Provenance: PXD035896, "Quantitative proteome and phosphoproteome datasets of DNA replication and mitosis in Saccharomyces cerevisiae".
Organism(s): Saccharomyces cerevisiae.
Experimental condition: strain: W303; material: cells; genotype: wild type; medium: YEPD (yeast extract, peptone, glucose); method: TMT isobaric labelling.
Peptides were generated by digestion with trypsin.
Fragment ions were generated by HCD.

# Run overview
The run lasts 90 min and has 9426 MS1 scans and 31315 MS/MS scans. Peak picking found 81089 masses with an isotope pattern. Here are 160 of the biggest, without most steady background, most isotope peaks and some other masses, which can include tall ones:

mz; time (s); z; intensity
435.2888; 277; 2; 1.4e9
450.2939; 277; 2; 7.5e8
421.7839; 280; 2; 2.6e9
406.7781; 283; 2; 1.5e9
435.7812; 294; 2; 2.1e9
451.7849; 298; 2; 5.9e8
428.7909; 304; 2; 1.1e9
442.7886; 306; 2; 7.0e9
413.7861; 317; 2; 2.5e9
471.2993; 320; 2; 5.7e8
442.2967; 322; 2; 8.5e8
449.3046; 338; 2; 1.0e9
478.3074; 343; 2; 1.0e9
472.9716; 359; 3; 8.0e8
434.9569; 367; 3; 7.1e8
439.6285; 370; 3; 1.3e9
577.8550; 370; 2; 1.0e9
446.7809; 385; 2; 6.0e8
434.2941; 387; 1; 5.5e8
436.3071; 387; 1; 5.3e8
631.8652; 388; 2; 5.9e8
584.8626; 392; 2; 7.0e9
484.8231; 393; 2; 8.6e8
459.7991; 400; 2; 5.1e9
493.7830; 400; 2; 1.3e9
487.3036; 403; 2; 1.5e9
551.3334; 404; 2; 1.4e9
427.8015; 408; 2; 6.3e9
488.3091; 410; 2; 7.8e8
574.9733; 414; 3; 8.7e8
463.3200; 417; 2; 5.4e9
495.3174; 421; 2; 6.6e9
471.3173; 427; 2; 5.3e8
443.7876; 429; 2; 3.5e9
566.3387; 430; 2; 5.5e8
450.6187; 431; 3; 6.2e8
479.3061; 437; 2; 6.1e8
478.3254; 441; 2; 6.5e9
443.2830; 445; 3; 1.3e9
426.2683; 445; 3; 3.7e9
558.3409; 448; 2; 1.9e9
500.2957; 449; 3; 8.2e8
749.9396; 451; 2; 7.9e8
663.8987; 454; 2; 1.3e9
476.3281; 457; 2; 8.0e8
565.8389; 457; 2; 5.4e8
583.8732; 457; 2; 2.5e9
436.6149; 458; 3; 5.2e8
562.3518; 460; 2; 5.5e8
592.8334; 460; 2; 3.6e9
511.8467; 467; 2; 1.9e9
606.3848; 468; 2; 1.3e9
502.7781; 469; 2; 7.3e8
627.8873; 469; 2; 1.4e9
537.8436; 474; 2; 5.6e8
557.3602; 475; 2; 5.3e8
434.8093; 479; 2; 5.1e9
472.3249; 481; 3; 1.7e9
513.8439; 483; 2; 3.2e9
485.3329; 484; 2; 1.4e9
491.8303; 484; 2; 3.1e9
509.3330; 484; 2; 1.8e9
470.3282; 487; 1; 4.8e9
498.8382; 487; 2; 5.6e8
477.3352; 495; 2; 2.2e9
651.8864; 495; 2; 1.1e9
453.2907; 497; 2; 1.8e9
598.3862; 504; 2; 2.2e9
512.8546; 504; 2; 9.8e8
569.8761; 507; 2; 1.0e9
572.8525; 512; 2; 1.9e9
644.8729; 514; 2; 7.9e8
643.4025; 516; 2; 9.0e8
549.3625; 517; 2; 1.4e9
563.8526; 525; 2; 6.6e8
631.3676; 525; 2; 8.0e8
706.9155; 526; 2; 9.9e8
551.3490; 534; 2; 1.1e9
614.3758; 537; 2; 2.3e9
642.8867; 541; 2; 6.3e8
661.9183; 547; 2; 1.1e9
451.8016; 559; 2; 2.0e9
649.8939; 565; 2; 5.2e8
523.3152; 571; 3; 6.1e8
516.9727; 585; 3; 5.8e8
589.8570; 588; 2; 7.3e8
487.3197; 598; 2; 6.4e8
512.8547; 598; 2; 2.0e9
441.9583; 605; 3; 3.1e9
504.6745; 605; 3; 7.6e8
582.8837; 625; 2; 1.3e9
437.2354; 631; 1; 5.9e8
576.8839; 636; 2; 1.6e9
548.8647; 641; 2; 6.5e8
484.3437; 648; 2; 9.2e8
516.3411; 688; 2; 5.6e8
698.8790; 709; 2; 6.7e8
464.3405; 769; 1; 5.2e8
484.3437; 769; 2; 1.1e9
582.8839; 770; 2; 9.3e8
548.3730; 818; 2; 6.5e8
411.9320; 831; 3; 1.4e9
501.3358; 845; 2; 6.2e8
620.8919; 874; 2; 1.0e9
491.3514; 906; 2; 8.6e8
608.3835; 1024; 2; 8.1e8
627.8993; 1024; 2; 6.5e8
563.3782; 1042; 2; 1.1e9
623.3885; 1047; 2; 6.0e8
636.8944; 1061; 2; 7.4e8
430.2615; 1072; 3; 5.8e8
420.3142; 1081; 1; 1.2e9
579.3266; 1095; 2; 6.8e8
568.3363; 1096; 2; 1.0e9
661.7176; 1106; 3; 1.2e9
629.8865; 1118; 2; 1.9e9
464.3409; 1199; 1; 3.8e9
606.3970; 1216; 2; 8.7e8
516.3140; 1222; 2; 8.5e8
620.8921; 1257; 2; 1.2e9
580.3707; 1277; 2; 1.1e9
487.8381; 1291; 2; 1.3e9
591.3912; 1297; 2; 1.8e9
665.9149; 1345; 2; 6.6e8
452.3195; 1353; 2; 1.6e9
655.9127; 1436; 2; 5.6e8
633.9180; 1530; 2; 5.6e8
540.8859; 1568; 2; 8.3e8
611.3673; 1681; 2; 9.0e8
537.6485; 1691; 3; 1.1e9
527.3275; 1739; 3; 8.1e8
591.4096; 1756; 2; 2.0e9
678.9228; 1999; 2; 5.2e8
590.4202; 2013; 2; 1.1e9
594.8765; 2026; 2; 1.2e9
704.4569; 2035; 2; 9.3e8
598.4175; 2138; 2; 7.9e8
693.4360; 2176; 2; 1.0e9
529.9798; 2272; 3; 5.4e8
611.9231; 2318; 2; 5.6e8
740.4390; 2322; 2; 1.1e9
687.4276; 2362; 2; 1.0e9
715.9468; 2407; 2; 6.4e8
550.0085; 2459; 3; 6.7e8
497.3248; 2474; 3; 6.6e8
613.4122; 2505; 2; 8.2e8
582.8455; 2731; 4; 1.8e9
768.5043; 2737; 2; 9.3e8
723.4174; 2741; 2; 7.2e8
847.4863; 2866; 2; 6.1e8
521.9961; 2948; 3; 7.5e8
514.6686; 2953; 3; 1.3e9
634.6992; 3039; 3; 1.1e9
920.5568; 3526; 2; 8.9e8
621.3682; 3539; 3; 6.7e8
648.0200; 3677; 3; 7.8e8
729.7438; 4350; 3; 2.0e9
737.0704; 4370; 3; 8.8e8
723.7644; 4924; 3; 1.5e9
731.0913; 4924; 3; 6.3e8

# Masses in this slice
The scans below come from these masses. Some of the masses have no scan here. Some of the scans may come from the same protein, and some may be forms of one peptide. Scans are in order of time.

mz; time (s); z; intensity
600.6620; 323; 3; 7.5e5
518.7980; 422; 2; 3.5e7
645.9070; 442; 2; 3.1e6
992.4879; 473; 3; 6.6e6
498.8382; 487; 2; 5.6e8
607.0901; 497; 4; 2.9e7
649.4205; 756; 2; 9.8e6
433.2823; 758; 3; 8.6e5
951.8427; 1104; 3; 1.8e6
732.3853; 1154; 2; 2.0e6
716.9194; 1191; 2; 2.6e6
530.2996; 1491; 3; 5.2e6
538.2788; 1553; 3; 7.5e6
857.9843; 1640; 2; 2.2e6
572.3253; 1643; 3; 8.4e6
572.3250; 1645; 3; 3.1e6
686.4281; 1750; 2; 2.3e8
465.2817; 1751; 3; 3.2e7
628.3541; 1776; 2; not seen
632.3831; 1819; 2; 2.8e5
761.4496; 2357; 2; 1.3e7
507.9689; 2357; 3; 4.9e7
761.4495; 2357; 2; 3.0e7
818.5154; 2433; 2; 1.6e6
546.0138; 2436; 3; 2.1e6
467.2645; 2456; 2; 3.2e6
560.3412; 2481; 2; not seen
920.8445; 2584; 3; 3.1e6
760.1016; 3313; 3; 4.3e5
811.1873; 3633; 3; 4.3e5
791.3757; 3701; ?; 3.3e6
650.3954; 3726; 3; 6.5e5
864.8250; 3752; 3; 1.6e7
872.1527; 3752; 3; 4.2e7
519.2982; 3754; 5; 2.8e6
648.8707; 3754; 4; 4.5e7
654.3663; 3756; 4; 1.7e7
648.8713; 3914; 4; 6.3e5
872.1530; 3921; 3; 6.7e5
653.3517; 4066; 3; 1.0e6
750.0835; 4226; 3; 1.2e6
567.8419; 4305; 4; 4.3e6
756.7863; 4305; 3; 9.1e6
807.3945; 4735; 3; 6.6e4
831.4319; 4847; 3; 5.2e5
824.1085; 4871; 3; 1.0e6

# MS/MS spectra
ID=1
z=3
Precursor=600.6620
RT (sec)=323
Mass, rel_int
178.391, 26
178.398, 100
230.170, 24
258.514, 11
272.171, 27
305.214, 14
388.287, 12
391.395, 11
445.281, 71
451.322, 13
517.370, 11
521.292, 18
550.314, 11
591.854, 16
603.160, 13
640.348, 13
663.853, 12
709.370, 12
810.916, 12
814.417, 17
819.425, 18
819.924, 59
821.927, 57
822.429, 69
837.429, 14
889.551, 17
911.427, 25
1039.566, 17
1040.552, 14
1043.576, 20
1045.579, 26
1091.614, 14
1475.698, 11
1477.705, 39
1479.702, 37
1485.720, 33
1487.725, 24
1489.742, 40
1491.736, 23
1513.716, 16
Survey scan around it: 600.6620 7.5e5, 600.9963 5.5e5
Assignments:
| m/z | ion |
|---|---|
| 272.171 | y2 +PR |
| 889.551 | y5 +ANK[TMTpro] |
| 445.281 | y5++ |
| 1091.614 | y7 +SD |
| 640.348 | y9++ +ST |
| 521.292 | b2 +[TMTpro]-TD |
| 709.370 | b4 +ST |
| 911.427 | b6 +SD |
| 305.214 | intact tag |
Peptide candidates: {"[TMTpro]-TDSTSDANK[TMTpro]PR": "tentative, 45%"}
Protein: Protein ROD1 (ROD1, Q02805), if the peptide is right

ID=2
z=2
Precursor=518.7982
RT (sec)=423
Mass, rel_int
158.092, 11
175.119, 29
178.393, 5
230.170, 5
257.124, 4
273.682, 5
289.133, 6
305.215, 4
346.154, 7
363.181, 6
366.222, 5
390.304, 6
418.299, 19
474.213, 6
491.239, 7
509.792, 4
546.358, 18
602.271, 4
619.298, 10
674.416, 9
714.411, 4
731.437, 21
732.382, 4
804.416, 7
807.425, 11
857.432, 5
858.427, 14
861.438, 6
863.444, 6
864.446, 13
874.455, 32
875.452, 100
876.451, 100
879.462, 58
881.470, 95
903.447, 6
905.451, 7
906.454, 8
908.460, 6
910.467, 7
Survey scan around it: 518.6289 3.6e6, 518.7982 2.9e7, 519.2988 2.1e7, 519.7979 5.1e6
Assignments:
| m/z | ion |
|---|---|
| 175.119 | y1 +R |
| 731.437 | b5 |
| 158.092 | y1-NH3 |
| 289.133 | y2-NH3 |
| 714.411 | b5-NH3 |
| 509.792 | precursor-H2O++ |
| 305.215 | intact tag |
Peptide candidates: {"[TMTpro]-AQGGLMR": "speculative, 35%", "[TMTpro]-AQGLGMR": "speculative, 10%"}
Two adjacent residues could be the other way round.
Protein: Carrier protein YMC2, mitochondrial (YMC2, P38087), if the peptide is right

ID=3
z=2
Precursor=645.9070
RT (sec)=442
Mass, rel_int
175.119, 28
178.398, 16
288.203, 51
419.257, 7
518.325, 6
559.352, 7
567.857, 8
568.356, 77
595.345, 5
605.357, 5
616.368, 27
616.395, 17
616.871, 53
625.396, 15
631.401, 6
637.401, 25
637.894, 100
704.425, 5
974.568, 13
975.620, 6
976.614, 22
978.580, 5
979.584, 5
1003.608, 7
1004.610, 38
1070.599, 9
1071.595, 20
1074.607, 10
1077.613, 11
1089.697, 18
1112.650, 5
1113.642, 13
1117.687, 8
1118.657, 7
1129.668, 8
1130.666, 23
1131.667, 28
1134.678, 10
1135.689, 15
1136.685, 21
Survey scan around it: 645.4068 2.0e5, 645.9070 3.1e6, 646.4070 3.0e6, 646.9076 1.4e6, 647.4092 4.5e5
Assignments: nothing assigned
Peptide candidates: no confident match

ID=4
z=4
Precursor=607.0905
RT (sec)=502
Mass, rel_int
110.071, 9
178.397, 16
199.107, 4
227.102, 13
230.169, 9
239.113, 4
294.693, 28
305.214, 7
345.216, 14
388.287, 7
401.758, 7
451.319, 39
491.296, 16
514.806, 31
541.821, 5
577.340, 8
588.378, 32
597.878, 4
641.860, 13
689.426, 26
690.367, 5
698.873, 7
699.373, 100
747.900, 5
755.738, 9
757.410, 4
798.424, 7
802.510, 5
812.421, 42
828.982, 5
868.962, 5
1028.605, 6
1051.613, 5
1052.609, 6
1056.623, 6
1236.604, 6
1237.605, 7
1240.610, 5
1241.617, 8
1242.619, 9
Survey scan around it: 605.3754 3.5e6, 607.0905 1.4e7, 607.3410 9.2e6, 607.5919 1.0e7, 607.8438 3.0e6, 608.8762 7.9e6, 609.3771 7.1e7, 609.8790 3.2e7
Assignments:
| m/z | ion |
|---|---|
| 451.319 | y1 +K[TMTpro] |
| 588.378 | y2 +H |
| 294.693 | y2++ |
| 689.426 | y3 +T |
| 345.216 | y3++ |
| 802.510 | y4 +I |
| 401.758 | y4++ |
| 1028.605 | y6 +PE |
| 514.806 | y6++ |
| 491.296 | b3++ +[TMTpro]-K[TMTpro]ED |
| 541.821 | b4++ +T |
| 577.340 | b5++ +A |
| 641.860 | b6++ +E |
| 699.373 | b7++ +D |
| 747.900 | b8++ +P |
| 812.421 | b9++ +E |
| 868.962 | b10++ +I |
| 690.367 | b7-H2O++ |
| 199.107 | internal PE-CO |
| 227.102 | internal PE |
| 239.113 | internal TH |
| 110.071 | Imm-H |
| 305.214 | intact tag |
Peptide candidates: {"[TMTpro]-K[TMTpro]EDTAEDPEITHK[TMTpro]": "firm, 99%"}
Protein: Peptidyl-prolyl cis-trans isomerase D (CPR5, P35176)

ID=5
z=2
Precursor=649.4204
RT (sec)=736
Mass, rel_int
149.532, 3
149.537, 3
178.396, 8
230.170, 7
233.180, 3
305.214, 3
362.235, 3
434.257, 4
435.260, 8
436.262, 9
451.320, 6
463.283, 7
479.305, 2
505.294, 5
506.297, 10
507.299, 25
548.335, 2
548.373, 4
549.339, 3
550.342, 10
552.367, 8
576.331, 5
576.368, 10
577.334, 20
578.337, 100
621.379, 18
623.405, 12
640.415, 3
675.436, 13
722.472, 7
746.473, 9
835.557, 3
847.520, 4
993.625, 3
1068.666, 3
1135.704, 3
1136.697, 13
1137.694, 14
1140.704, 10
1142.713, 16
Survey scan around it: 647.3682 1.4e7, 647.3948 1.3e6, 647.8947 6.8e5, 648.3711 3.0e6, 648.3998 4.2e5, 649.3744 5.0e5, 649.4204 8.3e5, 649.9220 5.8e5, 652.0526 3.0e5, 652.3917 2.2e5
Assignments:
| m/z | ion |
|---|---|
| 451.320 | y1 +K[TMTpro] |
| 552.367 | y2 +T |
| 623.405 | y3 +A |
| 722.472 | y4 +V |
| 835.557 | y5 +I |
| 362.235 | b1 +[TMTpro]-G |
| 463.283 | b2 +T |
| 576.368 | b3 +I |
| 675.436 | b4 +V |
| 746.473 | b5 +A |
| 847.520 | b6 +T |
| 548.373 | a3 |
| 640.415 | precursor-H2O++ |
| 305.214 | intact tag |
Peptide candidates: {"[TMTpro]-GTIVATK[TMTpro]": "firm, 99%"}
Protein: Mannose-1-phosphate guanyltransferase (PSA1, P41940)

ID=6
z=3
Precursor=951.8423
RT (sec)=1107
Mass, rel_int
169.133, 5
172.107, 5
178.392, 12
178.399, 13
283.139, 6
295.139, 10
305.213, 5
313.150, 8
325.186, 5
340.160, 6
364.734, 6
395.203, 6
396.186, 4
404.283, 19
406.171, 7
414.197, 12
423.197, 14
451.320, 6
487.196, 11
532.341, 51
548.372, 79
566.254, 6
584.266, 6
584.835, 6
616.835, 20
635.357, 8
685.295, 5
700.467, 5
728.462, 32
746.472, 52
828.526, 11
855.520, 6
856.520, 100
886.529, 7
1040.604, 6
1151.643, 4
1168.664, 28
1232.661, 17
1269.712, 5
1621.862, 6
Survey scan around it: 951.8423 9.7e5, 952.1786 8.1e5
Assignments: nothing assigned
Peptide candidates: unknown

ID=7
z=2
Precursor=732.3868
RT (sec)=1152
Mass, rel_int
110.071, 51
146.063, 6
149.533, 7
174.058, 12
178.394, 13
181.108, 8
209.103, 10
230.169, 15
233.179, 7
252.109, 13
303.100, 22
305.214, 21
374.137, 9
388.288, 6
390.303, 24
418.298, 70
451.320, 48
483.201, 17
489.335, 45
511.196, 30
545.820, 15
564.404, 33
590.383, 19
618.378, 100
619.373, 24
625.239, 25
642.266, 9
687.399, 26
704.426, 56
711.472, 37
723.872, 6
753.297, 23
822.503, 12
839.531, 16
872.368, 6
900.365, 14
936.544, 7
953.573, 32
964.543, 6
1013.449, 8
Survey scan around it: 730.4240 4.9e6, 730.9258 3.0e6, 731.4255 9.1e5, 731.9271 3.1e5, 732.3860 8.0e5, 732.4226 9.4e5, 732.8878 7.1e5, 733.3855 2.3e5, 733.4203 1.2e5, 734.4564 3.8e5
Assignments:
| m/z | ion |
|---|---|
| 451.320 | y1 +K[TMTpro] |
| 564.404 | y2 +L |
| 711.472 | y3 +F |
| 839.531 | y4 +Q |
| 953.573 | y5 +N |
| 545.820 | y6++ +H |
| 174.058 | b1 +[Acetyl]-M |
| 303.100 | b2 +E |
| 374.137 | b3 +A |
| 511.196 | b4 +H |
| 625.239 | b5 +N |
| 753.297 | b6 +Q |
| 900.365 | b7 +F |
| 1013.449 | b8 +L |
| 822.503 | y4-NH3 |
| 936.544 | y5-NH3 |
| 146.063 | a1 |
| 483.201 | a4 |
| 872.368 | a7 |
| 723.872 | precursor-NH3++ |
| 181.108 | internal AH-CO |
| 209.103 | internal AH |
| 252.109 | internal HN |
| 110.071 | Imm-H |
| 305.214 | intact tag |
Peptide candidates: {"[Acetyl]-MEAHNQFLK[TMTpro]": "firm, 99%"}
Protein: Ribonucleoside-diphosphate reductase small chain 2 (RNR4, P49723)

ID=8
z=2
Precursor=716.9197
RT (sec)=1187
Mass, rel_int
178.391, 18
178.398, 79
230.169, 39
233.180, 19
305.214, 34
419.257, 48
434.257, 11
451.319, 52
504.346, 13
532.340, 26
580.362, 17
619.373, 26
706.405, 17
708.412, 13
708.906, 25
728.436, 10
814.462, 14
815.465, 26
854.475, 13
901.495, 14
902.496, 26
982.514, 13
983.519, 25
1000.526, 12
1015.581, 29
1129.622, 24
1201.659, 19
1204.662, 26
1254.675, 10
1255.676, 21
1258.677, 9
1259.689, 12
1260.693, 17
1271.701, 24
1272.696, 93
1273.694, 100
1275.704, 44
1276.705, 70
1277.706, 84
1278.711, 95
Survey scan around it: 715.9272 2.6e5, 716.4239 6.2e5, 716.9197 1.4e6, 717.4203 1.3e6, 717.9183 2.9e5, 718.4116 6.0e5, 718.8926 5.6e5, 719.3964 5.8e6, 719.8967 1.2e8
Assignments:
| m/z | ion |
|---|---|
| 451.319 | y1 +K[TMTpro] |
| 580.362 | y2 +E |
| 814.462 | y4 +SF |
| 901.495 | y5 +S |
| 419.257 | b1 +[TMTpro]-N |
| 532.340 | b2 +L |
| 619.373 | b3 +S |
| 706.405 | b4 +S |
| 982.514 | b6 +FE |
| 504.346 | a2 |
| 305.214 | intact tag |
Peptide candidates: {"[TMTpro]-NLSSFEK[TMTpro]": "firm, 99%"}
Protein: U3 small nucleolar RNA-associated protein MPP10 (MPP10, P47083)

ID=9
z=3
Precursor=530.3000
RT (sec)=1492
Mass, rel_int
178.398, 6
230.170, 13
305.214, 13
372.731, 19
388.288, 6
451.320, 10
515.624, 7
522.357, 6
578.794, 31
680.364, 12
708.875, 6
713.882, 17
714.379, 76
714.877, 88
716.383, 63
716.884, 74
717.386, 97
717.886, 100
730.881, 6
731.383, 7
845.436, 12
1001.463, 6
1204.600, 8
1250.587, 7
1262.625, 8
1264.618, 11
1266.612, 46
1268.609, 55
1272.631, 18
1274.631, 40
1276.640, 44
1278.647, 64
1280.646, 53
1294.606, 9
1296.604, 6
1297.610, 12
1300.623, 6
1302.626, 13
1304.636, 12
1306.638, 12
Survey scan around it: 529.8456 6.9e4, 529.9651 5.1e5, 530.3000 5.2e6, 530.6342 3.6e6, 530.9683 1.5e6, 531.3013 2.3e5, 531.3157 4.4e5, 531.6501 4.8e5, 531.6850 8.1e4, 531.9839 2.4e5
Assignments: nothing assigned
Peptide candidates: no confident match

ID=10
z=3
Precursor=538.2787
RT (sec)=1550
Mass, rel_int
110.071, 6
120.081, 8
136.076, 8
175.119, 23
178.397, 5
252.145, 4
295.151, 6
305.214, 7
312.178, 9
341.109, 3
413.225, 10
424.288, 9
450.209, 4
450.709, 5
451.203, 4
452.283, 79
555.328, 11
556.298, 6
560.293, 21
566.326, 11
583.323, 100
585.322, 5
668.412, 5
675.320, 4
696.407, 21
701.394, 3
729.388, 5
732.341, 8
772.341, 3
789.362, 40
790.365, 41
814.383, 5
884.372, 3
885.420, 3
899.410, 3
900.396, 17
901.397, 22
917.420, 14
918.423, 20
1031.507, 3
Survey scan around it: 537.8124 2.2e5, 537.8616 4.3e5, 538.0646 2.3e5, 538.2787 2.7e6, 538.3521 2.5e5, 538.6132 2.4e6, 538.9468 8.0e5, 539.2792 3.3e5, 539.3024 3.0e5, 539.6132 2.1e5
Assignments:
| m/z | ion |
|---|---|
| 175.119 | y1 +R |
| 312.178 | y2 +H |
| 413.225 | y3 +T |
| 560.293 | y4 +F |
| 675.320 | y5 +D |
| 732.341 | y6 +G |
| 789.362 | y7 +G |
| 917.420 | y8 +Q |
| 452.283 | b1 +[TMTpro]-F |
| 583.323 | b2 +M |
| 696.407 | b3 +I |
| 295.151 | y2-NH3 |
| 772.341 | y7-NH3 |
| 899.410 | y8-H2O |
| 900.396 | y8-NH3 |
| 450.209 | y8-H2O++ |
| 424.288 | a1 |
| 555.328 | a2 |
| 668.412 | a3 |
| 110.071 | Imm-H |
| 120.081 | Imm-F |
| 305.214 | intact tag |
| 450.709 | y8-H2O++ iso1 |
| 790.365 | y7 iso1 |
Peptide candidates: {"[TMTpro]-FMIQGGDFTHR": "firm, 99%"}
Protein: Peptidyl-prolyl cis-trans isomerase D (CPR5, P35176)

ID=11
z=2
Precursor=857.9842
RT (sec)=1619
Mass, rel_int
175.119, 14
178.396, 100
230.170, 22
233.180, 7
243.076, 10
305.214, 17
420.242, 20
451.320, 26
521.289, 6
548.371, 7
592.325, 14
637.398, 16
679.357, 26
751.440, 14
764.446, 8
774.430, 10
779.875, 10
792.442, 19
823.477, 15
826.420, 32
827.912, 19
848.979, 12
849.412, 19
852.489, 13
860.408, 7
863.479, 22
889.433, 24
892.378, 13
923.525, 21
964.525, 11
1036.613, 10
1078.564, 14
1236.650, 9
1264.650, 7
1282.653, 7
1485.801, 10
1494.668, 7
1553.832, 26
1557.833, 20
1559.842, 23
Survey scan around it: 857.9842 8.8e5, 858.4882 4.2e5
Assignments:
| m/z | ion |
|---|---|
| 451.320 | y1 +K[TMTpro] |
| 637.398 | y2 +W |
| 751.440 | y3 +N |
| 852.489 | y4 +T |
| 923.525 | y5 +A |
| 1036.613 | y6 +L |
| 420.242 | b1 +[TMTpro]-D |
| 521.289 | b2 +T |
| 592.325 | b3 +A |
| 679.357 | b4 +S |
| 792.442 | b5 +L |
| 863.479 | b6 +A |
| 964.525 | b7 +T |
| 1078.564 | b8 +N |
| 1264.650 | b9 +W |
| 774.430 | b5-H2O |
| 764.446 | a5 |
| 1236.650 | a9 |
| 848.979 | precursor-H2O++ |
| 305.214 | intact tag |
Peptide candidates: {"[TMTpro]-DTASLATNWK[TMTpro]": "firm, 99%"}
Protein: Zinc finger protein MSN4 (MSN4, P33749)

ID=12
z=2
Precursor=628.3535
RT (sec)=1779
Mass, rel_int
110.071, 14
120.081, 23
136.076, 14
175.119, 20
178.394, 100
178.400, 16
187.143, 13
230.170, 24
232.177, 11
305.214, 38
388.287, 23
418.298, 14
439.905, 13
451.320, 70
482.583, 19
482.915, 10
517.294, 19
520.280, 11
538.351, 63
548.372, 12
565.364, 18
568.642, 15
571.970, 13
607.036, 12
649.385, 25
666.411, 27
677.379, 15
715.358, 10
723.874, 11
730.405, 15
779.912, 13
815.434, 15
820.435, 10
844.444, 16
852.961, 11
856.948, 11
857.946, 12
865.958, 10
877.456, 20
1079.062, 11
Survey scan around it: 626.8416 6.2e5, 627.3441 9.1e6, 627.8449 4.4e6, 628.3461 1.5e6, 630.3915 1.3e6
Assignments: nothing assigned
Peptide candidates: no peptide assigned

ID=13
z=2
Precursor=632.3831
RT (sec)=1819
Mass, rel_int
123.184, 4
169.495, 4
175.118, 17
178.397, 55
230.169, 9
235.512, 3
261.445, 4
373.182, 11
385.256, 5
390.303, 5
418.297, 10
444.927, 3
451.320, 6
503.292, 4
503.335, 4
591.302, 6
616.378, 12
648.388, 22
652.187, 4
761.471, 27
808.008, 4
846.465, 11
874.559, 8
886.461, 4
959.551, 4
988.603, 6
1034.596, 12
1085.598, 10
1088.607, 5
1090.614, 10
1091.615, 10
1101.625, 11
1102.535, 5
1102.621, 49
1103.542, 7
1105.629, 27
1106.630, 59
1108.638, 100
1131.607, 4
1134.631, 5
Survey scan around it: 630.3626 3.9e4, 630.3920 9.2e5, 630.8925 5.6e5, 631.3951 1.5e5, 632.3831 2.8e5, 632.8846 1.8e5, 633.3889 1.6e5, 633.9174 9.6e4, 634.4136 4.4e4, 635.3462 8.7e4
Assignments:
| m/z | ion |
|---|---|
| 175.118 | y1 +R |
| 503.292 | y4 +INT |
| 616.378 | y5 +I |
| 846.465 | y7 +TE |
| 418.297 | b1 +[TMTpro]-L |
| 648.388 | b3 +TE |
| 761.471 | b4 +I |
| 874.559 | b5 +I |
| 988.603 | b6 +N |
| 373.182 | y3-NH3 |
| 390.303 | a1 |
Peptide candidates: {"[TMTpro]-LTEIINTR": "firm, 99%"}
Protein: Glycerol-3-phosphate dehydrogenase [NAD(+)] 1 (GPD1, Q00055)

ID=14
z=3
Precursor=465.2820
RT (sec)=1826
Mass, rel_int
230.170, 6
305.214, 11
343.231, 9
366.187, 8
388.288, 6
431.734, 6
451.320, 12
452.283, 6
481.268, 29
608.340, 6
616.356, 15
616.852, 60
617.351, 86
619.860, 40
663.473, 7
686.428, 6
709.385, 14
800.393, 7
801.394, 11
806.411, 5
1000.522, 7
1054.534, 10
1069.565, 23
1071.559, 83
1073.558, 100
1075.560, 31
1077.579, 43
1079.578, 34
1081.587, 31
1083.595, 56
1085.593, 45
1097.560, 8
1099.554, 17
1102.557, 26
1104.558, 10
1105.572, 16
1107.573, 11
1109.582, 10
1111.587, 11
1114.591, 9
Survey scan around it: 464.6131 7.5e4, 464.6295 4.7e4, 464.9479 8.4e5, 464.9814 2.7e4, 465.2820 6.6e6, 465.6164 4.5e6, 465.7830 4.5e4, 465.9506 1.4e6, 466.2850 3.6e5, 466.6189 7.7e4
Assignments: nothing assigned
Peptide candidates: unidentified

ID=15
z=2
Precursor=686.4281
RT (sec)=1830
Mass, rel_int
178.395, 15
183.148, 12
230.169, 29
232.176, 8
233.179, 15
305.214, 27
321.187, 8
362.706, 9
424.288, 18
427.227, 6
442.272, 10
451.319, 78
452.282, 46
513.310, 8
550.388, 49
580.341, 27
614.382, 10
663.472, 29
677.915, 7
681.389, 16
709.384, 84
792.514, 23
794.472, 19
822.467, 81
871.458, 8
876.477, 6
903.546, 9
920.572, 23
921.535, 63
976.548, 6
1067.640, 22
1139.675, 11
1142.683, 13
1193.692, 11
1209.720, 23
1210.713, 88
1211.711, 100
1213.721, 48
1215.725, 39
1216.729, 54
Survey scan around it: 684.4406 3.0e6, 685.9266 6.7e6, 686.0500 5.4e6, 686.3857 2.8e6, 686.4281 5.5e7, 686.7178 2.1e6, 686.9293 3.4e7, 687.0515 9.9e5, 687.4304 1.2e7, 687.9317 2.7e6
Assignments:
| m/z | ion |
|---|---|
| 451.319 | y1 +K[TMTpro] |
| 550.388 | y2 +V |
| 663.472 | y3 +I |
| 920.572 | y6 +ADA |
| 452.282 | b1 +[TMTpro]-F |
| 709.384 | b4 +ADA |
| 822.467 | b5 +I |
| 921.535 | b6 +V |
| 903.546 | y6-NH3 |
| 424.288 | a1 |
| 681.389 | a4 |
| 794.472 | a5 |
| 677.915 | precursor-NH3++ |
| 305.214 | intact tag |
Peptide candidates: {"[TMTpro]-FADAIVK[TMTpro]": "speculative, 30%"}
Protein: Trehalose synthase complex regulatory subunit TSL1 (TSL1, P38427), if the peptide is right

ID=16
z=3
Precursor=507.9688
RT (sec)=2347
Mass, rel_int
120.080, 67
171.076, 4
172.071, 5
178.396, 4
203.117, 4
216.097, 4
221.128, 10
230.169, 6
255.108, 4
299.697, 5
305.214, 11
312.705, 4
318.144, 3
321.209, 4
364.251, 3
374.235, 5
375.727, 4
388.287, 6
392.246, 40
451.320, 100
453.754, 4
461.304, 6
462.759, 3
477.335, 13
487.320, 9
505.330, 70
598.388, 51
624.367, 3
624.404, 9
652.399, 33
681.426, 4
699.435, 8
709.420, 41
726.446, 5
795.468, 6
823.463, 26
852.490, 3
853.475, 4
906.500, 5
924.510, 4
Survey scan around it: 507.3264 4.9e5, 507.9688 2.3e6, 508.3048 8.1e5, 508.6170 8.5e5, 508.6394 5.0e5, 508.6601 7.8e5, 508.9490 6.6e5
Assignments:
| m/z | ion |
|---|---|
| 451.320 | y1 +K[TMTpro] |
| 598.388 | y2 +F |
| 299.697 | y2++ |
| 699.435 | y3 +T |
| 392.246 | b1 +[TMTpro]-S |
| 505.330 | b2 +I |
| 652.399 | b3 +F |
| 709.420 | b4 +G |
| 823.463 | b5 +N |
| 924.510 | b6 +T |
| 681.426 | y3-H2O |
| 795.468 | y4-H2O |
| 852.490 | y5-H2O |
| 853.475 | y5-NH3 |
| 487.320 | b2-H2O |
| 906.500 | b6-H2O |
| 364.251 | a1 |
| 477.335 | a2 |
| 624.404 | a3 |
| 172.071 | internal GN |
| 216.097 | internal NT |
| 120.080 | Imm-F |
| 305.214 | intact tag |
Peptide candidates: {"[TMTpro]-SIFGNTFK[TMTpro]": "firm, 99%"}
Protein: Peptidyl-prolyl cis-trans isomerase D (CPR5, P35176)

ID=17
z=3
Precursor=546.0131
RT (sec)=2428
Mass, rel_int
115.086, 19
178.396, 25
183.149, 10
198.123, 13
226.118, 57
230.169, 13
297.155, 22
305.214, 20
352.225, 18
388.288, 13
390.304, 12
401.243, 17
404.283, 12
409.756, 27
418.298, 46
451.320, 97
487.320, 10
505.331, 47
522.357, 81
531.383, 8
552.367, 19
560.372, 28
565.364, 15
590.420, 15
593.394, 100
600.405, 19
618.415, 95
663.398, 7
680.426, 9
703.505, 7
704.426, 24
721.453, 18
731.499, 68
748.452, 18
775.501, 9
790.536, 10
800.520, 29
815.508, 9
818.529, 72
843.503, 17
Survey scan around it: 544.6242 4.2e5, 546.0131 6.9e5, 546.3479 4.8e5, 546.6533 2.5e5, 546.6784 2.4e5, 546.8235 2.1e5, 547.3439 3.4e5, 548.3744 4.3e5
Assignments:
| m/z | ion |
|---|---|
| 451.320 | y1 +K[TMTpro] |
| 565.364 | y2 +N |
| 775.501 | y4 +PL |
| 404.283 | b1 +[TMTpro]-V |
| 748.452 | b5 |
| 305.214 | intact tag |
Peptide candidates: {"[TMTpro]-VSVTGLPLNK[TMTpro]": "good, 85%"}
Protein: Transcriptional regulatory protein RCO1 (RCO1, Q04779)

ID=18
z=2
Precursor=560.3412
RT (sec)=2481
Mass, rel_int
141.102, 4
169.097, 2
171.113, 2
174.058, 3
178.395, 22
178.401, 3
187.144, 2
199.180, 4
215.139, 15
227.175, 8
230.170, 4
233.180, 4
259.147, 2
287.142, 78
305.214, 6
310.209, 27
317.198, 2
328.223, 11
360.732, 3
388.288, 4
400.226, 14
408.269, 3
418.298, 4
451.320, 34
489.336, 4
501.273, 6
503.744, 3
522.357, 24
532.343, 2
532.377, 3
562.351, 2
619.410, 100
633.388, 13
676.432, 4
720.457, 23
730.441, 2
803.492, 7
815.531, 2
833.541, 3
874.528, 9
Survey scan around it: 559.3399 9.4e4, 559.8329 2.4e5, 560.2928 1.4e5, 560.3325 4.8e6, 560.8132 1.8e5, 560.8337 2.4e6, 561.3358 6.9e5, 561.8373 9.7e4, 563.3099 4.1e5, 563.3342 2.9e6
Assignments:
| m/z | ion |
|---|---|
| 451.320 | y1 +K[TMTpro] |
| 522.357 | y2 +A |
| 619.410 | y3 +P |
| 720.457 | y4 +T |
| 360.732 | y4++ |
| 833.541 | y5 +L |
| 174.058 | b1 +[Acetyl]-M |
| 287.142 | b2 +L |
| 400.226 | b3 +L |
| 501.273 | b4 +T |
| 815.531 | y5-H2O |
| 408.269 | y5-H2O++ |
| 259.147 | a2 |
| 141.102 | internal PA-CO |
| 169.097 | internal PA |
| 187.144 | internal LT-CO |
| 199.180 | internal LL-CO |
| 215.139 | internal LT |
| 227.175 | internal LL |
| 328.223 | internal LLT |
| 305.214 | intact tag |
Peptide candidates: {"[Acetyl]-MLLTPAK[TMTpro]": "firm, 99%"}
Protein: Uncharacterized protein YGR035C (YGR035C, P53222)

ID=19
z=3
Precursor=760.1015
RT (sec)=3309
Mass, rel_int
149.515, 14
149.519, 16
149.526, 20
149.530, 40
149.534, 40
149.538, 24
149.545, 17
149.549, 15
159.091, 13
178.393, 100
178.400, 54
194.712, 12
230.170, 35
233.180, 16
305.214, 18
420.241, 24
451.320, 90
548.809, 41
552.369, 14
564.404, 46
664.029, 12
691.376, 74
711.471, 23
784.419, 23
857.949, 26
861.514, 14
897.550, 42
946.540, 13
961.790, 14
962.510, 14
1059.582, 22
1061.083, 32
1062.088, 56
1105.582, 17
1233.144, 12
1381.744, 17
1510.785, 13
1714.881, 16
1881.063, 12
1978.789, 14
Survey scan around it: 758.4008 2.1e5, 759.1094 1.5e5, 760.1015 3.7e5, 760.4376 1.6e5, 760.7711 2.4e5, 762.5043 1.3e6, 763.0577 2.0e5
Assignments:
| m/z | ion |
|---|---|
| 451.320 | y1 +K[TMTpro] |
| 564.404 | y2 +I |
| 711.471 | y3 +F |
| 897.550 | y4 +W |
| 420.241 | b1 +[TMTpro]-D |
| 548.809 | b4++ +K[TMTpro]ED |
| 1381.744 | b7 +VAD |
| 691.376 | b7++ |
| 784.419 | b8++ +W |
| 1714.881 | b9 +F |
| 857.949 | b9++ |
| 159.091 | Imm-W |
| 305.214 | intact tag |
Peptide candidates: {"[TMTpro]-DK[TMTpro]EDVADWFIK[TMTpro]": "firm, 99%"}
Protein: Trans-aconitate 3-methyltransferase (TMT1, P32643)

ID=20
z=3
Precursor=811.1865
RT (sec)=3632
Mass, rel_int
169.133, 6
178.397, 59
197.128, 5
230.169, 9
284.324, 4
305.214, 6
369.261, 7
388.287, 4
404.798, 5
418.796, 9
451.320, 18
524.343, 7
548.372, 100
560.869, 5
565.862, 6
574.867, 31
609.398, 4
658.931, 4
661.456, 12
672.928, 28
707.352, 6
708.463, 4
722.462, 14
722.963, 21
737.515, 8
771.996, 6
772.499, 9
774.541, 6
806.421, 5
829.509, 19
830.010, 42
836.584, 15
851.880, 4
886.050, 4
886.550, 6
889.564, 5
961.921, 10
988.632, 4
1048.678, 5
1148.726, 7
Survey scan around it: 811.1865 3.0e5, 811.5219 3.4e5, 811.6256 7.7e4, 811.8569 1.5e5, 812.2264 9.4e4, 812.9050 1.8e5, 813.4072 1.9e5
Assignments:
| m/z | ion |
|---|---|
| 451.320 | y1 +K[TMTpro] |
| 548.372 | y2 +P |
| 661.456 | y3 +L |
| 774.541 | y4 +L |
| 889.564 | y5 +D |
| 988.632 | y6 +V |
| 737.515 | b1 +[TMTpro]-K[TMTpro] |
| 369.261 | b1++ |
| 836.584 | b2 +V |
| 418.796 | b2++ |
| 524.343 | b4++ +PN |
| 1148.726 | b5 +T |
| 574.867 | b5++ |
| 672.928 | b7++ +PV |
| 722.462 | b8++ +V |
| 771.996 | b9++ +V |
| 829.509 | b10++ +D |
| 886.050 | b11++ +L |
| 565.862 | b5-H2O++ |
| 169.133 | internal VP-CO |
| 197.128 | internal VP |
| 305.214 | intact tag |
| 722.963 | b8++ iso1 |
| 772.499 | b9++ iso1 |
| 886.550 | b11++ iso1 |
Peptide candidates: {"[TMTpro]-K[TMTpro]VPNTPVVVDLLPK[TMTpro]": "firm, 99%"}
Protein: Phosphatidate phosphatase APP1 (APP1, P53933)

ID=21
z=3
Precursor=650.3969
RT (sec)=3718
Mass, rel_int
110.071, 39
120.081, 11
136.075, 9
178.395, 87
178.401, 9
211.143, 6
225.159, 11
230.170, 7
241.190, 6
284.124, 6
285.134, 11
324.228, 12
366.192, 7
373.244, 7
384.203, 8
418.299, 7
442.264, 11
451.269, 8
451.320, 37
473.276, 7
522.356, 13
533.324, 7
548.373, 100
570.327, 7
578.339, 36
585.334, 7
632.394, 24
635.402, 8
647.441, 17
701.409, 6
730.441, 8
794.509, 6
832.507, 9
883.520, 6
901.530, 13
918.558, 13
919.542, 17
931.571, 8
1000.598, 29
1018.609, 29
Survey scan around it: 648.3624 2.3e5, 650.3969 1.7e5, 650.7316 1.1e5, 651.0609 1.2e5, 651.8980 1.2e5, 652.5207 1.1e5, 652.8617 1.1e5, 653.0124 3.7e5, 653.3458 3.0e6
Assignments:
| m/z | ion |
|---|---|
| 451.320 | y1 +K[TMTpro] |
| 548.373 | y2 +P |
| 647.441 | y3 +V |
| 324.228 | y3++ |
| 794.509 | y4 +F |
| 931.571 | y5 +H |
| 418.299 | b1 +[TMTpro]-L |
| 533.324 | b2 +D |
| 632.394 | b3 +V |
| 832.507 | b5 +LS |
| 919.542 | b6 +S |
| 1018.609 | b7 +V |
| 578.339 | b8++ +H |
| 701.409 | b10++ +FV |
| 901.530 | b6-H2O |
| 1000.598 | b7-H2O |
| 285.134 | internal HF |
| 384.203 | internal VHF |
| 110.071 | Imm-H |
| 120.081 | Imm-F |
Peptide candidates: {"[TMTpro]-LDVLSSVHFVPK[TMTpro]": "firm, 99%"}
Protein: U3 small nucleolar RNA-associated protein MPP10 (MPP10, P47083)

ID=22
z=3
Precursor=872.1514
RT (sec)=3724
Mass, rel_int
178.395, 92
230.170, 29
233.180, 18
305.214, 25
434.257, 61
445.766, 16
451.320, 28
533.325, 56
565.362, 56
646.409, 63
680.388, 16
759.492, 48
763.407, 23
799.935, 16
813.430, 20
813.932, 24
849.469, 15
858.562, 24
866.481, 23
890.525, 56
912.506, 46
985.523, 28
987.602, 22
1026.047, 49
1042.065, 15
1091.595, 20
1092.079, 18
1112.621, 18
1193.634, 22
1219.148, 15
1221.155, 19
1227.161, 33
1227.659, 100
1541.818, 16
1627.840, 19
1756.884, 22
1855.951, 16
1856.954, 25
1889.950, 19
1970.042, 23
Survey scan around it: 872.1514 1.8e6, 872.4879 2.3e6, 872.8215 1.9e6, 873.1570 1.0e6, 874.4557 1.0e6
Assignments:
| m/z | ion |
|---|---|
| 451.320 | y1 +K[TMTpro] |
| 565.362 | y2 +N |
| 680.388 | y3 +D |
| 890.525 | y5 +PL |
| 445.766 | y5++ |
| 1627.840 | y12 |
| 1756.884 | y13 +E |
| 1855.951 | y14 +V |
| 434.257 | b1 +[TMTpro]-E |
| 533.325 | b2 +V |
| 646.409 | b3 +I |
| 759.492 | b4 +I |
| 858.562 | b5 +V |
| 987.602 | b6 +E |
| 866.481 | precursor-NH3+++ |
| 305.214 | intact tag |
| 1856.954 | y14 iso1 |
Peptide candidates: {"[TMTpro]-EVIIVESGELETVPLDNK[TMTpro] with a sodium ion in place of a proton (+21.982 Da) (unlocalised)": "good, 90%"}
Protein: Peptidyl-prolyl cis-trans isomerase D (CPR5, P35176)

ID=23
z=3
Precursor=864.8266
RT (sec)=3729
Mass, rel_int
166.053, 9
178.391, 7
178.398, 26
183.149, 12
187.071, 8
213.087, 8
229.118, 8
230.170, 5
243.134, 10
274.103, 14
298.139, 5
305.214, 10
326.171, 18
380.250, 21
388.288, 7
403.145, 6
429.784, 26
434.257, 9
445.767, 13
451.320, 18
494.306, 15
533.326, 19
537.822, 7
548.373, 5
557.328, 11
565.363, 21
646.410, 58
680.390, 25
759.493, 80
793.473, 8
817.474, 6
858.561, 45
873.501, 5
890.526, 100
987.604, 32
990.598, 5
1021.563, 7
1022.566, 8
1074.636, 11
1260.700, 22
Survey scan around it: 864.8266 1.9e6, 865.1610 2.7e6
Relative to scan 22, this peptide measures about 21.97 Da lighter. Shared peaks include scan 22's b4, b5, b6, y1, y2, y3, y5 and y5++.
Assignments:
| m/z | ion |
|---|---|
| 451.320 | y1 +K[TMTpro] |
| 565.363 | y2 +N |
| 680.390 | y3 +D |
| 793.473 | y4 +L |
| 890.526 | y5 +P |
| 445.767 | y5++ |
| 434.257 | b1 +[TMTpro]-E |
| 533.326 | b2 +V |
| 646.410 | b3 +I |
| 759.493 | b4 +I |
| 858.561 | b5 +V |
| 987.604 | b6 +E |
| 1074.636 | b7 +S |
| 1260.700 | b9 +GE |
| 873.501 | y5-NH3 |
| 1021.563 | y16-H2O++ |
| 187.071 | internal GE |
| 229.118 | internal VE |
| 243.134 | internal EL |
| 274.103 | internal ESG |
| 326.171 | internal PLD |
| 403.145 | internal ESGE |
| 305.214 | intact tag |
Peptide candidates: {"[TMTpro]-EVIIVESGELETVPLDNK[TMTpro]": "firm, 99%"}
Protein: Peptidyl-prolyl cis-trans isomerase D (CPR5, P35176)

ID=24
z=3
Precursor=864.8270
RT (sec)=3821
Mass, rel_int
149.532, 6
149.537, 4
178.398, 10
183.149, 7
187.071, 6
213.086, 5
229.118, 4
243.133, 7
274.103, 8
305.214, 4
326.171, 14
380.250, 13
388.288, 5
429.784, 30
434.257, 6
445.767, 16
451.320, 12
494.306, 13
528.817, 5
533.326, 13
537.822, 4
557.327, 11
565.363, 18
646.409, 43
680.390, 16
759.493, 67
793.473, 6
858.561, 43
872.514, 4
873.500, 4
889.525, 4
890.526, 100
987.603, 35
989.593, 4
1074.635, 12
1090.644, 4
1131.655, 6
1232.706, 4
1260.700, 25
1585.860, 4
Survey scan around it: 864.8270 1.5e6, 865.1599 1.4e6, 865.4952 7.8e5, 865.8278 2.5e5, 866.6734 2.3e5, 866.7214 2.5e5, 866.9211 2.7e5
Same precursor as scan 23, but 2 min later. Shared peaks include that scan's b7, b9, y1, y2, y3, y4, y5 and y5++.
Assignments:
| m/z | ion |
|---|---|
| 451.320 | y1 +K[TMTpro] |
| 565.363 | y2 +N |
| 680.390 | y3 +D |
| 793.473 | y4 +L |
| 890.526 | y5 +P |
| 445.767 | y5++ |
| 989.593 | y6 +V |
| 1090.644 | y7 +T |
| 434.257 | b1 +[TMTpro]-E |
| 533.326 | b2 +V |
| 646.409 | b3 +I |
| 759.493 | b4 +I |
| 858.561 | b5 +V |
| 987.603 | b6 +E |
| 1074.635 | b7 +S |
| 1131.655 | b8 +G |
| 1260.700 | b9 +E |
| 872.514 | y5-H2O |
| 873.500 | y5-NH3 |
| 1585.860 | b12-H2O |
| 1232.706 | a9 |
| 187.071 | internal GE |
| 229.118 | internal VE |
| 243.133 | internal EL |
| 274.103 | internal ESG |
| 326.171 | internal PLD |
| 305.214 | intact tag |
Peptide candidates: {"[TMTpro]-EVIIVESGELETVPLDNK[TMTpro]": "firm, 99%"}
Protein: Peptidyl-prolyl cis-trans isomerase D (CPR5, P35176)

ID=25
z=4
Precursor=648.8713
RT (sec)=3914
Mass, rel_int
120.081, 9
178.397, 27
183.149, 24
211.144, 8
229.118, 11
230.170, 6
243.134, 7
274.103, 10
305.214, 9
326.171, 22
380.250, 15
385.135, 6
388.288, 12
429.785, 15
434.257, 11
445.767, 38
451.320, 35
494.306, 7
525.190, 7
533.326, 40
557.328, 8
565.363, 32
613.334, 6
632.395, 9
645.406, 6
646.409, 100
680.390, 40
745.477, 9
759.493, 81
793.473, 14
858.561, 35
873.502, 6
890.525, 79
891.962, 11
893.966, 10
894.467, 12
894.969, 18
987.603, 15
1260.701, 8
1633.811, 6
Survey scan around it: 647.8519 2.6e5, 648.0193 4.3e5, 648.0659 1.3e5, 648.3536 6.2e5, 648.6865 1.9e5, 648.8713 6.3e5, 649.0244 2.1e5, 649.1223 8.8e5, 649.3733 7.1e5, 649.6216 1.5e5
The same neutral mass as scan 23, at another charge, but 3 min later. The peaks in common include scan 23's b6, b9, y1, y2, y3, y4, y5 and y5++.
Assignments:
| m/z | ion |
|---|---|
| 451.320 | y1 +K[TMTpro] |
| 565.363 | y2 +N |
| 680.390 | y3 +D |
| 793.473 | y4 +L |
| 890.525 | y5 +P |
| 445.767 | y5++ |
| 434.257 | b1 +[TMTpro]-E |
| 533.326 | b2 +V |
| 646.409 | b3 +I |
| 759.493 | b4 +I |
| 858.561 | b5 +V |
| 987.603 | b6 +E |
| 1260.701 | b9 +SGE |
| 873.502 | y5-NH3 |
| 183.149 | internal PL-CO |
| 211.144 | internal PL |
| 229.118 | internal VE |
| 243.134 | internal EL |
| 274.103 | internal ESG |
| 326.171 | internal PLD |
| 305.214 | intact tag |
Peptide candidates: {"[TMTpro]-EVIIVESGELETVPLDNK[TMTpro]": "firm, 99%"}
Protein: Peptidyl-prolyl cis-trans isomerase D (CPR5, P35176)

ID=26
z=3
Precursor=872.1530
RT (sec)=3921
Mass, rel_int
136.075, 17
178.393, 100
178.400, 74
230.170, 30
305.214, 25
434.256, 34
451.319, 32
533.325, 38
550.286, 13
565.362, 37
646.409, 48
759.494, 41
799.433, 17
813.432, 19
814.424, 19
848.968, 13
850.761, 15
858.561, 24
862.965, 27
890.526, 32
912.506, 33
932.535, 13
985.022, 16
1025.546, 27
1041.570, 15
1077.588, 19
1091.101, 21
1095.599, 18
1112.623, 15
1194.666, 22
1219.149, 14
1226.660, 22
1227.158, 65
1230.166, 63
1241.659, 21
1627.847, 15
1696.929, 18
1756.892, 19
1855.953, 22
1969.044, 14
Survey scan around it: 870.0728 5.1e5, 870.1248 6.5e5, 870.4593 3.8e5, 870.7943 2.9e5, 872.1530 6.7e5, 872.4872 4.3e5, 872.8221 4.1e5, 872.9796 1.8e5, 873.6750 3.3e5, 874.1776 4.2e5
The same precursor as scan 22, but 3 min later. Recurring here: scan 22's b4, b5, y1, y2, y5, y12, y13 and y14.
Assignments:
| m/z | ion |
|---|---|
| 451.319 | y1 +K[TMTpro] |
| 565.362 | y2 +N |
| 890.526 | y5 +PLD |
| 1241.659 | y8 +E[Cation:Na]TV |
| 1627.847 | y12 |
| 814.424 | y12++ |
| 1756.892 | y13 +E |
| 1855.953 | y14 +V |
| 1969.044 | y15 +I |
| 985.022 | y15++ |
| 1041.570 | y16++ +I |
| 1091.101 | y17++ +V |
| 434.256 | b1 +[TMTpro]-E |
| 533.325 | b2 +V |
| 646.409 | b3 +I |
| 759.494 | b4 +I |
| 858.561 | b5 +V |
| 305.214 | intact tag |
Peptide candidates: {"[TMTpro]-EVIIVESGELETVPLDNK[TMTpro], carrying a sodium ion in place of a proton (+21.982 Da) at an undetermined site": "good, 90%"}
Protein: Peptidyl-prolyl cis-trans isomerase D (CPR5, P35176)

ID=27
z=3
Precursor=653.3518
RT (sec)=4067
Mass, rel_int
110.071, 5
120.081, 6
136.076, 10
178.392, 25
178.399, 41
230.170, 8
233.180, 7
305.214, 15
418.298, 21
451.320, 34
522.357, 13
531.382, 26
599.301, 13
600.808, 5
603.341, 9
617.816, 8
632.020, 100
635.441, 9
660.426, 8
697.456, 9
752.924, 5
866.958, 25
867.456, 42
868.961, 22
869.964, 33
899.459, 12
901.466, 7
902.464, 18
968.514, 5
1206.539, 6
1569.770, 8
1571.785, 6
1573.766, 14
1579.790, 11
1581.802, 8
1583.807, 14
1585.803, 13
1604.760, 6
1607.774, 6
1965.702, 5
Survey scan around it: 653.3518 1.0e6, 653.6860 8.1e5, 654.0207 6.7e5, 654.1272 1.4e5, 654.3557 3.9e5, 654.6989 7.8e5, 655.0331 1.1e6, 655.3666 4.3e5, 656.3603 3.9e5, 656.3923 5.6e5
Assignments: nothing assigned
Peptide candidates: not identified

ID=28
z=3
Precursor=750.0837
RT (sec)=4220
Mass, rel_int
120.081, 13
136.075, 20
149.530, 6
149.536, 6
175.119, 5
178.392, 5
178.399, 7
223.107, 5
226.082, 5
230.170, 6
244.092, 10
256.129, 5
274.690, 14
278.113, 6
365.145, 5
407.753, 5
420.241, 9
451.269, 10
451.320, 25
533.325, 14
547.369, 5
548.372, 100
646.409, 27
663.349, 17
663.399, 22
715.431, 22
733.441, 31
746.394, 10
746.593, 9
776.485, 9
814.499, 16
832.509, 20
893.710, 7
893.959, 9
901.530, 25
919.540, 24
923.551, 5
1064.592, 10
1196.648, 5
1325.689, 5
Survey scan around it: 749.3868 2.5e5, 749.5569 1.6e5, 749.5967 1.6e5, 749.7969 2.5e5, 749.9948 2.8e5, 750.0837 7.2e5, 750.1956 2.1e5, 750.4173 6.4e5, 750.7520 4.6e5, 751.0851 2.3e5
Assignments:
| m/z | ion |
|---|---|
| 451.320 | y1 +K[TMTpro] |
| 548.372 | y2 +P |
| 274.690 | y2++ |
| 663.399 | y3 +D |
| 776.485 | y4 +I |
| 923.551 | y5 +F |
| 420.241 | b1 +[TMTpro]-D |
| 533.325 | b2 +L |
| 646.409 | b3 +L |
| 733.441 | b4 +S |
| 832.509 | b5 +V |
| 919.540 | b6 +S |
| 1196.648 | b8 +YN |
| 1325.689 | b9 +E |
| 715.431 | b4-H2O |
| 814.499 | b5-H2O |
| 901.530 | b6-H2O |
| 1064.592 | b7-H2O |
| 226.082 | internal NE-H2O |
| 244.092 | internal NE |
| 278.113 | internal YN |
| 365.145 | internal SYN |
| 120.081 | Imm-F |
| 136.075 | Imm-Y |
Peptide candidates: {"[TMTpro]-DLLSVSYNEFIDPK[TMTpro]": "firm, 99%"}
Protein: Probable oxidoreductase AIM17 (AIM17, P23180)

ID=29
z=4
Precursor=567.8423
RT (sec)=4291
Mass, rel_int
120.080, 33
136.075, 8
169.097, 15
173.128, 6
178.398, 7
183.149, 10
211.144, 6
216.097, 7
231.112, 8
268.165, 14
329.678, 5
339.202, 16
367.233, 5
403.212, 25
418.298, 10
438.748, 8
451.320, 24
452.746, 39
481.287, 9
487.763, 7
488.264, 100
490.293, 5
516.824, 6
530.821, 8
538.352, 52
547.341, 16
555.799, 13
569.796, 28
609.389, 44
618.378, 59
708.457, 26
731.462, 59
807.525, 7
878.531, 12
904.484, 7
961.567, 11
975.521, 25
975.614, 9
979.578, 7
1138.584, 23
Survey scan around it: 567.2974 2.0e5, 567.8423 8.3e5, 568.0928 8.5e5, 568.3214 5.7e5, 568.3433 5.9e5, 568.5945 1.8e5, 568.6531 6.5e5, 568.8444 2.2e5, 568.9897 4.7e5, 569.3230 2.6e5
Assignments:
| m/z | ion |
|---|---|
| 451.320 | y1 +K[TMTpro] |
| 538.352 | y2 +S |
| 609.389 | y3 +A |
| 708.457 | y4 +V |
| 807.525 | y5 +V |
| 975.614 | y7 +PA |
| 418.298 | b1 +[TMTpro]-I |
| 547.341 | b2 +E |
| 618.378 | b3 +A |
| 731.462 | b4 +L |
| 878.531 | b5 +F |
| 979.578 | b6 +T |
| 961.567 | b6-H2O |
| 169.097 | internal PA |
| 216.097 | internal SQ |
| 268.165 | internal PAV |
| 367.233 | internal PAVV |
| 120.080 | Imm-F |
Peptide candidates: {"[TMTpro]-IEALFTVSQPAVVASK[TMTpro]": "firm, 99%"}
Protein: Uncharacterized protein YLR407W (YLR407W, Q06070)

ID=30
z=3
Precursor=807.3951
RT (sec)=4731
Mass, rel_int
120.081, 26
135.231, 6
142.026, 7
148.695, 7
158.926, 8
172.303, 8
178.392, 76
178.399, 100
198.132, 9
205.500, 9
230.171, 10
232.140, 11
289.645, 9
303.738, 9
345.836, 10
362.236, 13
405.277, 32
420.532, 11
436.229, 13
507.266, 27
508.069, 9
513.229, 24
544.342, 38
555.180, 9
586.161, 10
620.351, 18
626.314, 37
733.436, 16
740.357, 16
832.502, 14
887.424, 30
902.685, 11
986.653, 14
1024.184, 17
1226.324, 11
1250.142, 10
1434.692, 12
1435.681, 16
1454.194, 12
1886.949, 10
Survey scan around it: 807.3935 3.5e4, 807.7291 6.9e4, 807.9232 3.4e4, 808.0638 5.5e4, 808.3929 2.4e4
Assignments: nothing assigned
Peptide candidates: unassigned

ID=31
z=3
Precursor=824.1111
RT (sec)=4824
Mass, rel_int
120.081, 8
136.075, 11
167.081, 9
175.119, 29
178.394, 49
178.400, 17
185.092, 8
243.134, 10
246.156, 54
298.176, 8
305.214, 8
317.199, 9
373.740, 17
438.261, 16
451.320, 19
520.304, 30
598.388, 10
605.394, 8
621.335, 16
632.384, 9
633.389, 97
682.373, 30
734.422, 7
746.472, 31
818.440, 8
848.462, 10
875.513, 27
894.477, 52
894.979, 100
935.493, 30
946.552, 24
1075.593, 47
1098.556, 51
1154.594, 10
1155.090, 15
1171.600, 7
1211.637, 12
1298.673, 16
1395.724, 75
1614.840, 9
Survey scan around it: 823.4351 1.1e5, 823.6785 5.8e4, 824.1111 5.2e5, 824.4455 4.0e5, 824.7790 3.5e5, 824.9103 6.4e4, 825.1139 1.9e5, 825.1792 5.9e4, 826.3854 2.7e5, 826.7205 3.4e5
Assignments:
| m/z | ion |
|---|---|
| 175.119 | y1 +R |
| 246.156 | y2 +A |
| 621.335 | y5 +FLD |
| 734.422 | y6 +L |
| 848.462 | y7 +N |
| 935.493 | y8 +S |
| 1098.556 | y9 +Y |
| 1211.637 | y10 +I |
| 1298.673 | y11 +S |
| 1395.724 | y12 +P |
| 520.304 | b2 +[TMTpro]-TN |
| 633.389 | b3 +L |
| 746.472 | b4 +L |
| 875.513 | b5 +E |
| 946.552 | b6 +A |
| 1075.593 | b7 +E |
| 605.394 | a3 |
| 818.440 | precursor-NH3+++ |
| 167.081 | internal PS-H2O |
| 185.092 | internal PS |
| 243.134 | internal LE |
| 298.176 | internal PSI |
| 120.081 | Imm-F |
| 136.075 | Imm-Y |
| 305.214 | intact tag |
Peptide candidates: {"[TMTpro]-TNLLEAEPSIYSNLFLDAR": "firm, 99%"}
Protein: Zinc finger protein MSN4 (MSN4, P33749)

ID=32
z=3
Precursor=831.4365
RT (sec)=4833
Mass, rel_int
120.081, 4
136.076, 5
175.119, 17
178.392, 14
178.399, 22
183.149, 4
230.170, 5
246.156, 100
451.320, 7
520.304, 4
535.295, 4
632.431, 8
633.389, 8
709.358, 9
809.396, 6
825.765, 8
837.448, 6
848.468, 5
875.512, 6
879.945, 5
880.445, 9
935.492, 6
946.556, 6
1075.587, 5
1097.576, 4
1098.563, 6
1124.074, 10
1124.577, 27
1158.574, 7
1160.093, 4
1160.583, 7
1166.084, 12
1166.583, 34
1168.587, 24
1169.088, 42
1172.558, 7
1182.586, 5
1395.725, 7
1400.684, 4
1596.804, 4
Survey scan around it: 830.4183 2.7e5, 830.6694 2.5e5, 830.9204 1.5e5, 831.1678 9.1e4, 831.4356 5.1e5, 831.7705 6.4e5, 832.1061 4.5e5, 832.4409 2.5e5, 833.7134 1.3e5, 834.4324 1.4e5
Against scan 31, the neutral mass is about 21.98 Da heavier. Recurring here: that scan's b5, b6, y1, y2, y7, y8, y9 and y12. Moved by the same mass: scan 31's b7 to 1097.576.
Assignments:
| m/z | ion |
|---|---|
| 175.119 | y1 +R |
| 246.156 | y2 +A |
| 848.468 | y7 |
| 935.492 | y8 +S |
| 1098.563 | y9 +Y |
| 1395.725 | y12 +PSI |
| 809.396 | y14++ +AE[Cation:Na] |
| 520.304 | b2 +[TMTpro]-TN |
| 633.389 | b3 +L |
| 875.512 | b5 +LE |
| 946.556 | b6 +A |
| 1097.576 | b7 +E[Cation:Na] |
| 825.765 | precursor-NH3+++ |
| 120.081 | Imm-F |
| 136.076 | Imm-Y |
Peptide candidates: {"[TMTpro]-TNLLEAEPSIYSNLFLDAR and a sodium ion in place of a proton (+21.982 Da), position not fixed by the fragments": "good, 90%"}
Protein: Zinc finger protein MSN4 (MSN4, P33749)

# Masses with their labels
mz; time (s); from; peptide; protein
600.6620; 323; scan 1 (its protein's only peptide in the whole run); [TMTpro]-TDSTSDANK[TMTpro]PR (only a guess); ROD1, if the peptide is right (rests on one peptide)
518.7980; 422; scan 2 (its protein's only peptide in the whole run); [TMTpro]-AQGGLMR (only a guess); YMC2, if the peptide is right (rests on one peptide)
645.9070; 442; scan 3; not assigned; -
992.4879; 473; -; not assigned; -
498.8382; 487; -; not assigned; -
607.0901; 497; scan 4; [TMTpro]-K[TMTpro]EDTAEDPEITHK[TMTpro]; CPR5
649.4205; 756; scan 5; [TMTpro]-GTIVATK[TMTpro]; PSA1
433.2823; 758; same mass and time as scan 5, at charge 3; [TMTpro]-GTIVATK[TMTpro]; PSA1
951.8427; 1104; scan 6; not assigned; -
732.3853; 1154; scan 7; [Acetyl]-MEAHNQFLK[TMTpro]; RNR4
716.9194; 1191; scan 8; [TMTpro]-NLSSFEK[TMTpro]; MPP10
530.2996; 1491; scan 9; not assigned; -
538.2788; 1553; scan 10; [TMTpro]-FMIQGGDFTHR; CPR5
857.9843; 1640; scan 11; [TMTpro]-DTASLATNWK[TMTpro]; MSN4
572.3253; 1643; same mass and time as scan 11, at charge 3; [TMTpro]-DTASLATNWK[TMTpro]; MSN4
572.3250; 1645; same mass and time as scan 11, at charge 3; [TMTpro]-DTASLATNWK[TMTpro]; MSN4
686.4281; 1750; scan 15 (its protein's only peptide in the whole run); [TMTpro]-FADAIVK[TMTpro] (only a guess); TSL1, if the peptide is right (rests on one peptide)
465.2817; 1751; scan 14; not assigned; -
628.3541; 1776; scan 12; not assigned; -
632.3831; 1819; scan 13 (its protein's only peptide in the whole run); [TMTpro]-LTEIINTR; GPD1 (rests on one peptide)
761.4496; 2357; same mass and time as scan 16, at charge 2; [TMTpro]-SIFGNTFK[TMTpro]; CPR5
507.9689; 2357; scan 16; [TMTpro]-SIFGNTFK[TMTpro]; CPR5
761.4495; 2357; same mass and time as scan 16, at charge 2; [TMTpro]-SIFGNTFK[TMTpro]; CPR5
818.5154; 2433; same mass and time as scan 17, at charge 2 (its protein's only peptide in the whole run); [TMTpro]-VSVTGLPLNK[TMTpro]; RCO1 (rests on one peptide)
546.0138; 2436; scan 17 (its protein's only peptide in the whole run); [TMTpro]-VSVTGLPLNK[TMTpro]; RCO1 (rests on one peptide)
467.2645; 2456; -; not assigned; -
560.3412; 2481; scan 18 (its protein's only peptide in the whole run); [Acetyl]-MLLTPAK[TMTpro]; YGR035C (rests on one peptide)
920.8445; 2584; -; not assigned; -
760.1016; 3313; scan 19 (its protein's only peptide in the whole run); [TMTpro]-DK[TMTpro]EDVADWFIK[TMTpro]; TMT1 (rests on one peptide)
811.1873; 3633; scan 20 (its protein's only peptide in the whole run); [TMTpro]-K[TMTpro]VPNTPVVVDLLPK[TMTpro]; APP1 (rests on one peptide)
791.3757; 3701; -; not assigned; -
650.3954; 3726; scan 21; [TMTpro]-LDVLSSVHFVPK[TMTpro]; MPP10
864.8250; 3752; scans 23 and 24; [TMTpro]-EVIIVESGELETVPLDNK[TMTpro]; CPR5
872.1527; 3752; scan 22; [TMTpro]-EVIIVESGELETVPLDNK[TMTpro] and a sodium ion in place of a proton (+21.982 Da), position not fixed by the fragments; CPR5
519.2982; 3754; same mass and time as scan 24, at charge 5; [TMTpro]-EVIIVESGELETVPLDNK[TMTpro]; CPR5
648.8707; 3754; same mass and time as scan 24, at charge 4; [TMTpro]-EVIIVESGELETVPLDNK[TMTpro]; CPR5
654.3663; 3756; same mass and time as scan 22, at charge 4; [TMTpro]-EVIIVESGELETVPLDNK[TMTpro] plus a sodium ion in place of a proton (+21.982 Da), site not determined; CPR5
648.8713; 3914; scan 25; [TMTpro]-EVIIVESGELETVPLDNK[TMTpro]; CPR5
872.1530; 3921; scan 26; [TMTpro]-EVIIVESGELETVPLDNK[TMTpro] and a sodium ion in place of a proton (+21.982 Da), position not fixed by the fragments; CPR5
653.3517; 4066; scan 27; not assigned; -
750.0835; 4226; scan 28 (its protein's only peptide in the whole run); [TMTpro]-DLLSVSYNEFIDPK[TMTpro]; AIM17 (rests on one peptide)
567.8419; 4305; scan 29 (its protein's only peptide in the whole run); [TMTpro]-IEALFTVSQPAVVASK[TMTpro]; YLR407W (rests on one peptide)
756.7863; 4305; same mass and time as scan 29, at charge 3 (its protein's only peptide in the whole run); [TMTpro]-IEALFTVSQPAVVASK[TMTpro]; YLR407W (rests on one peptide)
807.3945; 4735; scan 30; not assigned; -
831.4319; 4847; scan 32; [TMTpro]-TNLLEAEPSIYSNLFLDAR and a sodium ion in place of a proton (+21.982 Da), position not fixed by the fragments; MSN4
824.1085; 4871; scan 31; [TMTpro]-TNLLEAEPSIYSNLFLDAR; MSN4

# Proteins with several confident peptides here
- Scans 4, 10, 16, 22, 23, 24, 25 and 26: 4 peptides of Peptidyl-prolyl cis-trans isomerase D (CPR5, P35176). These scans cover residues 23-35, 91-101, 108-115 and 187-204 of its 225 residues.
- Scans 8 and 21: 2 peptides of U3 small nucleolar RNA-associated protein MPP10 (MPP10, P47083). These scans cover residues 296-302 and 448-459 of its 593 residues.
- Scans 11, 31 and 32: 2 peptides of Zinc finger protein MSN4 (MSN4, P33749). These scans cover residues 97-106 and 188-206 of its 630 residues.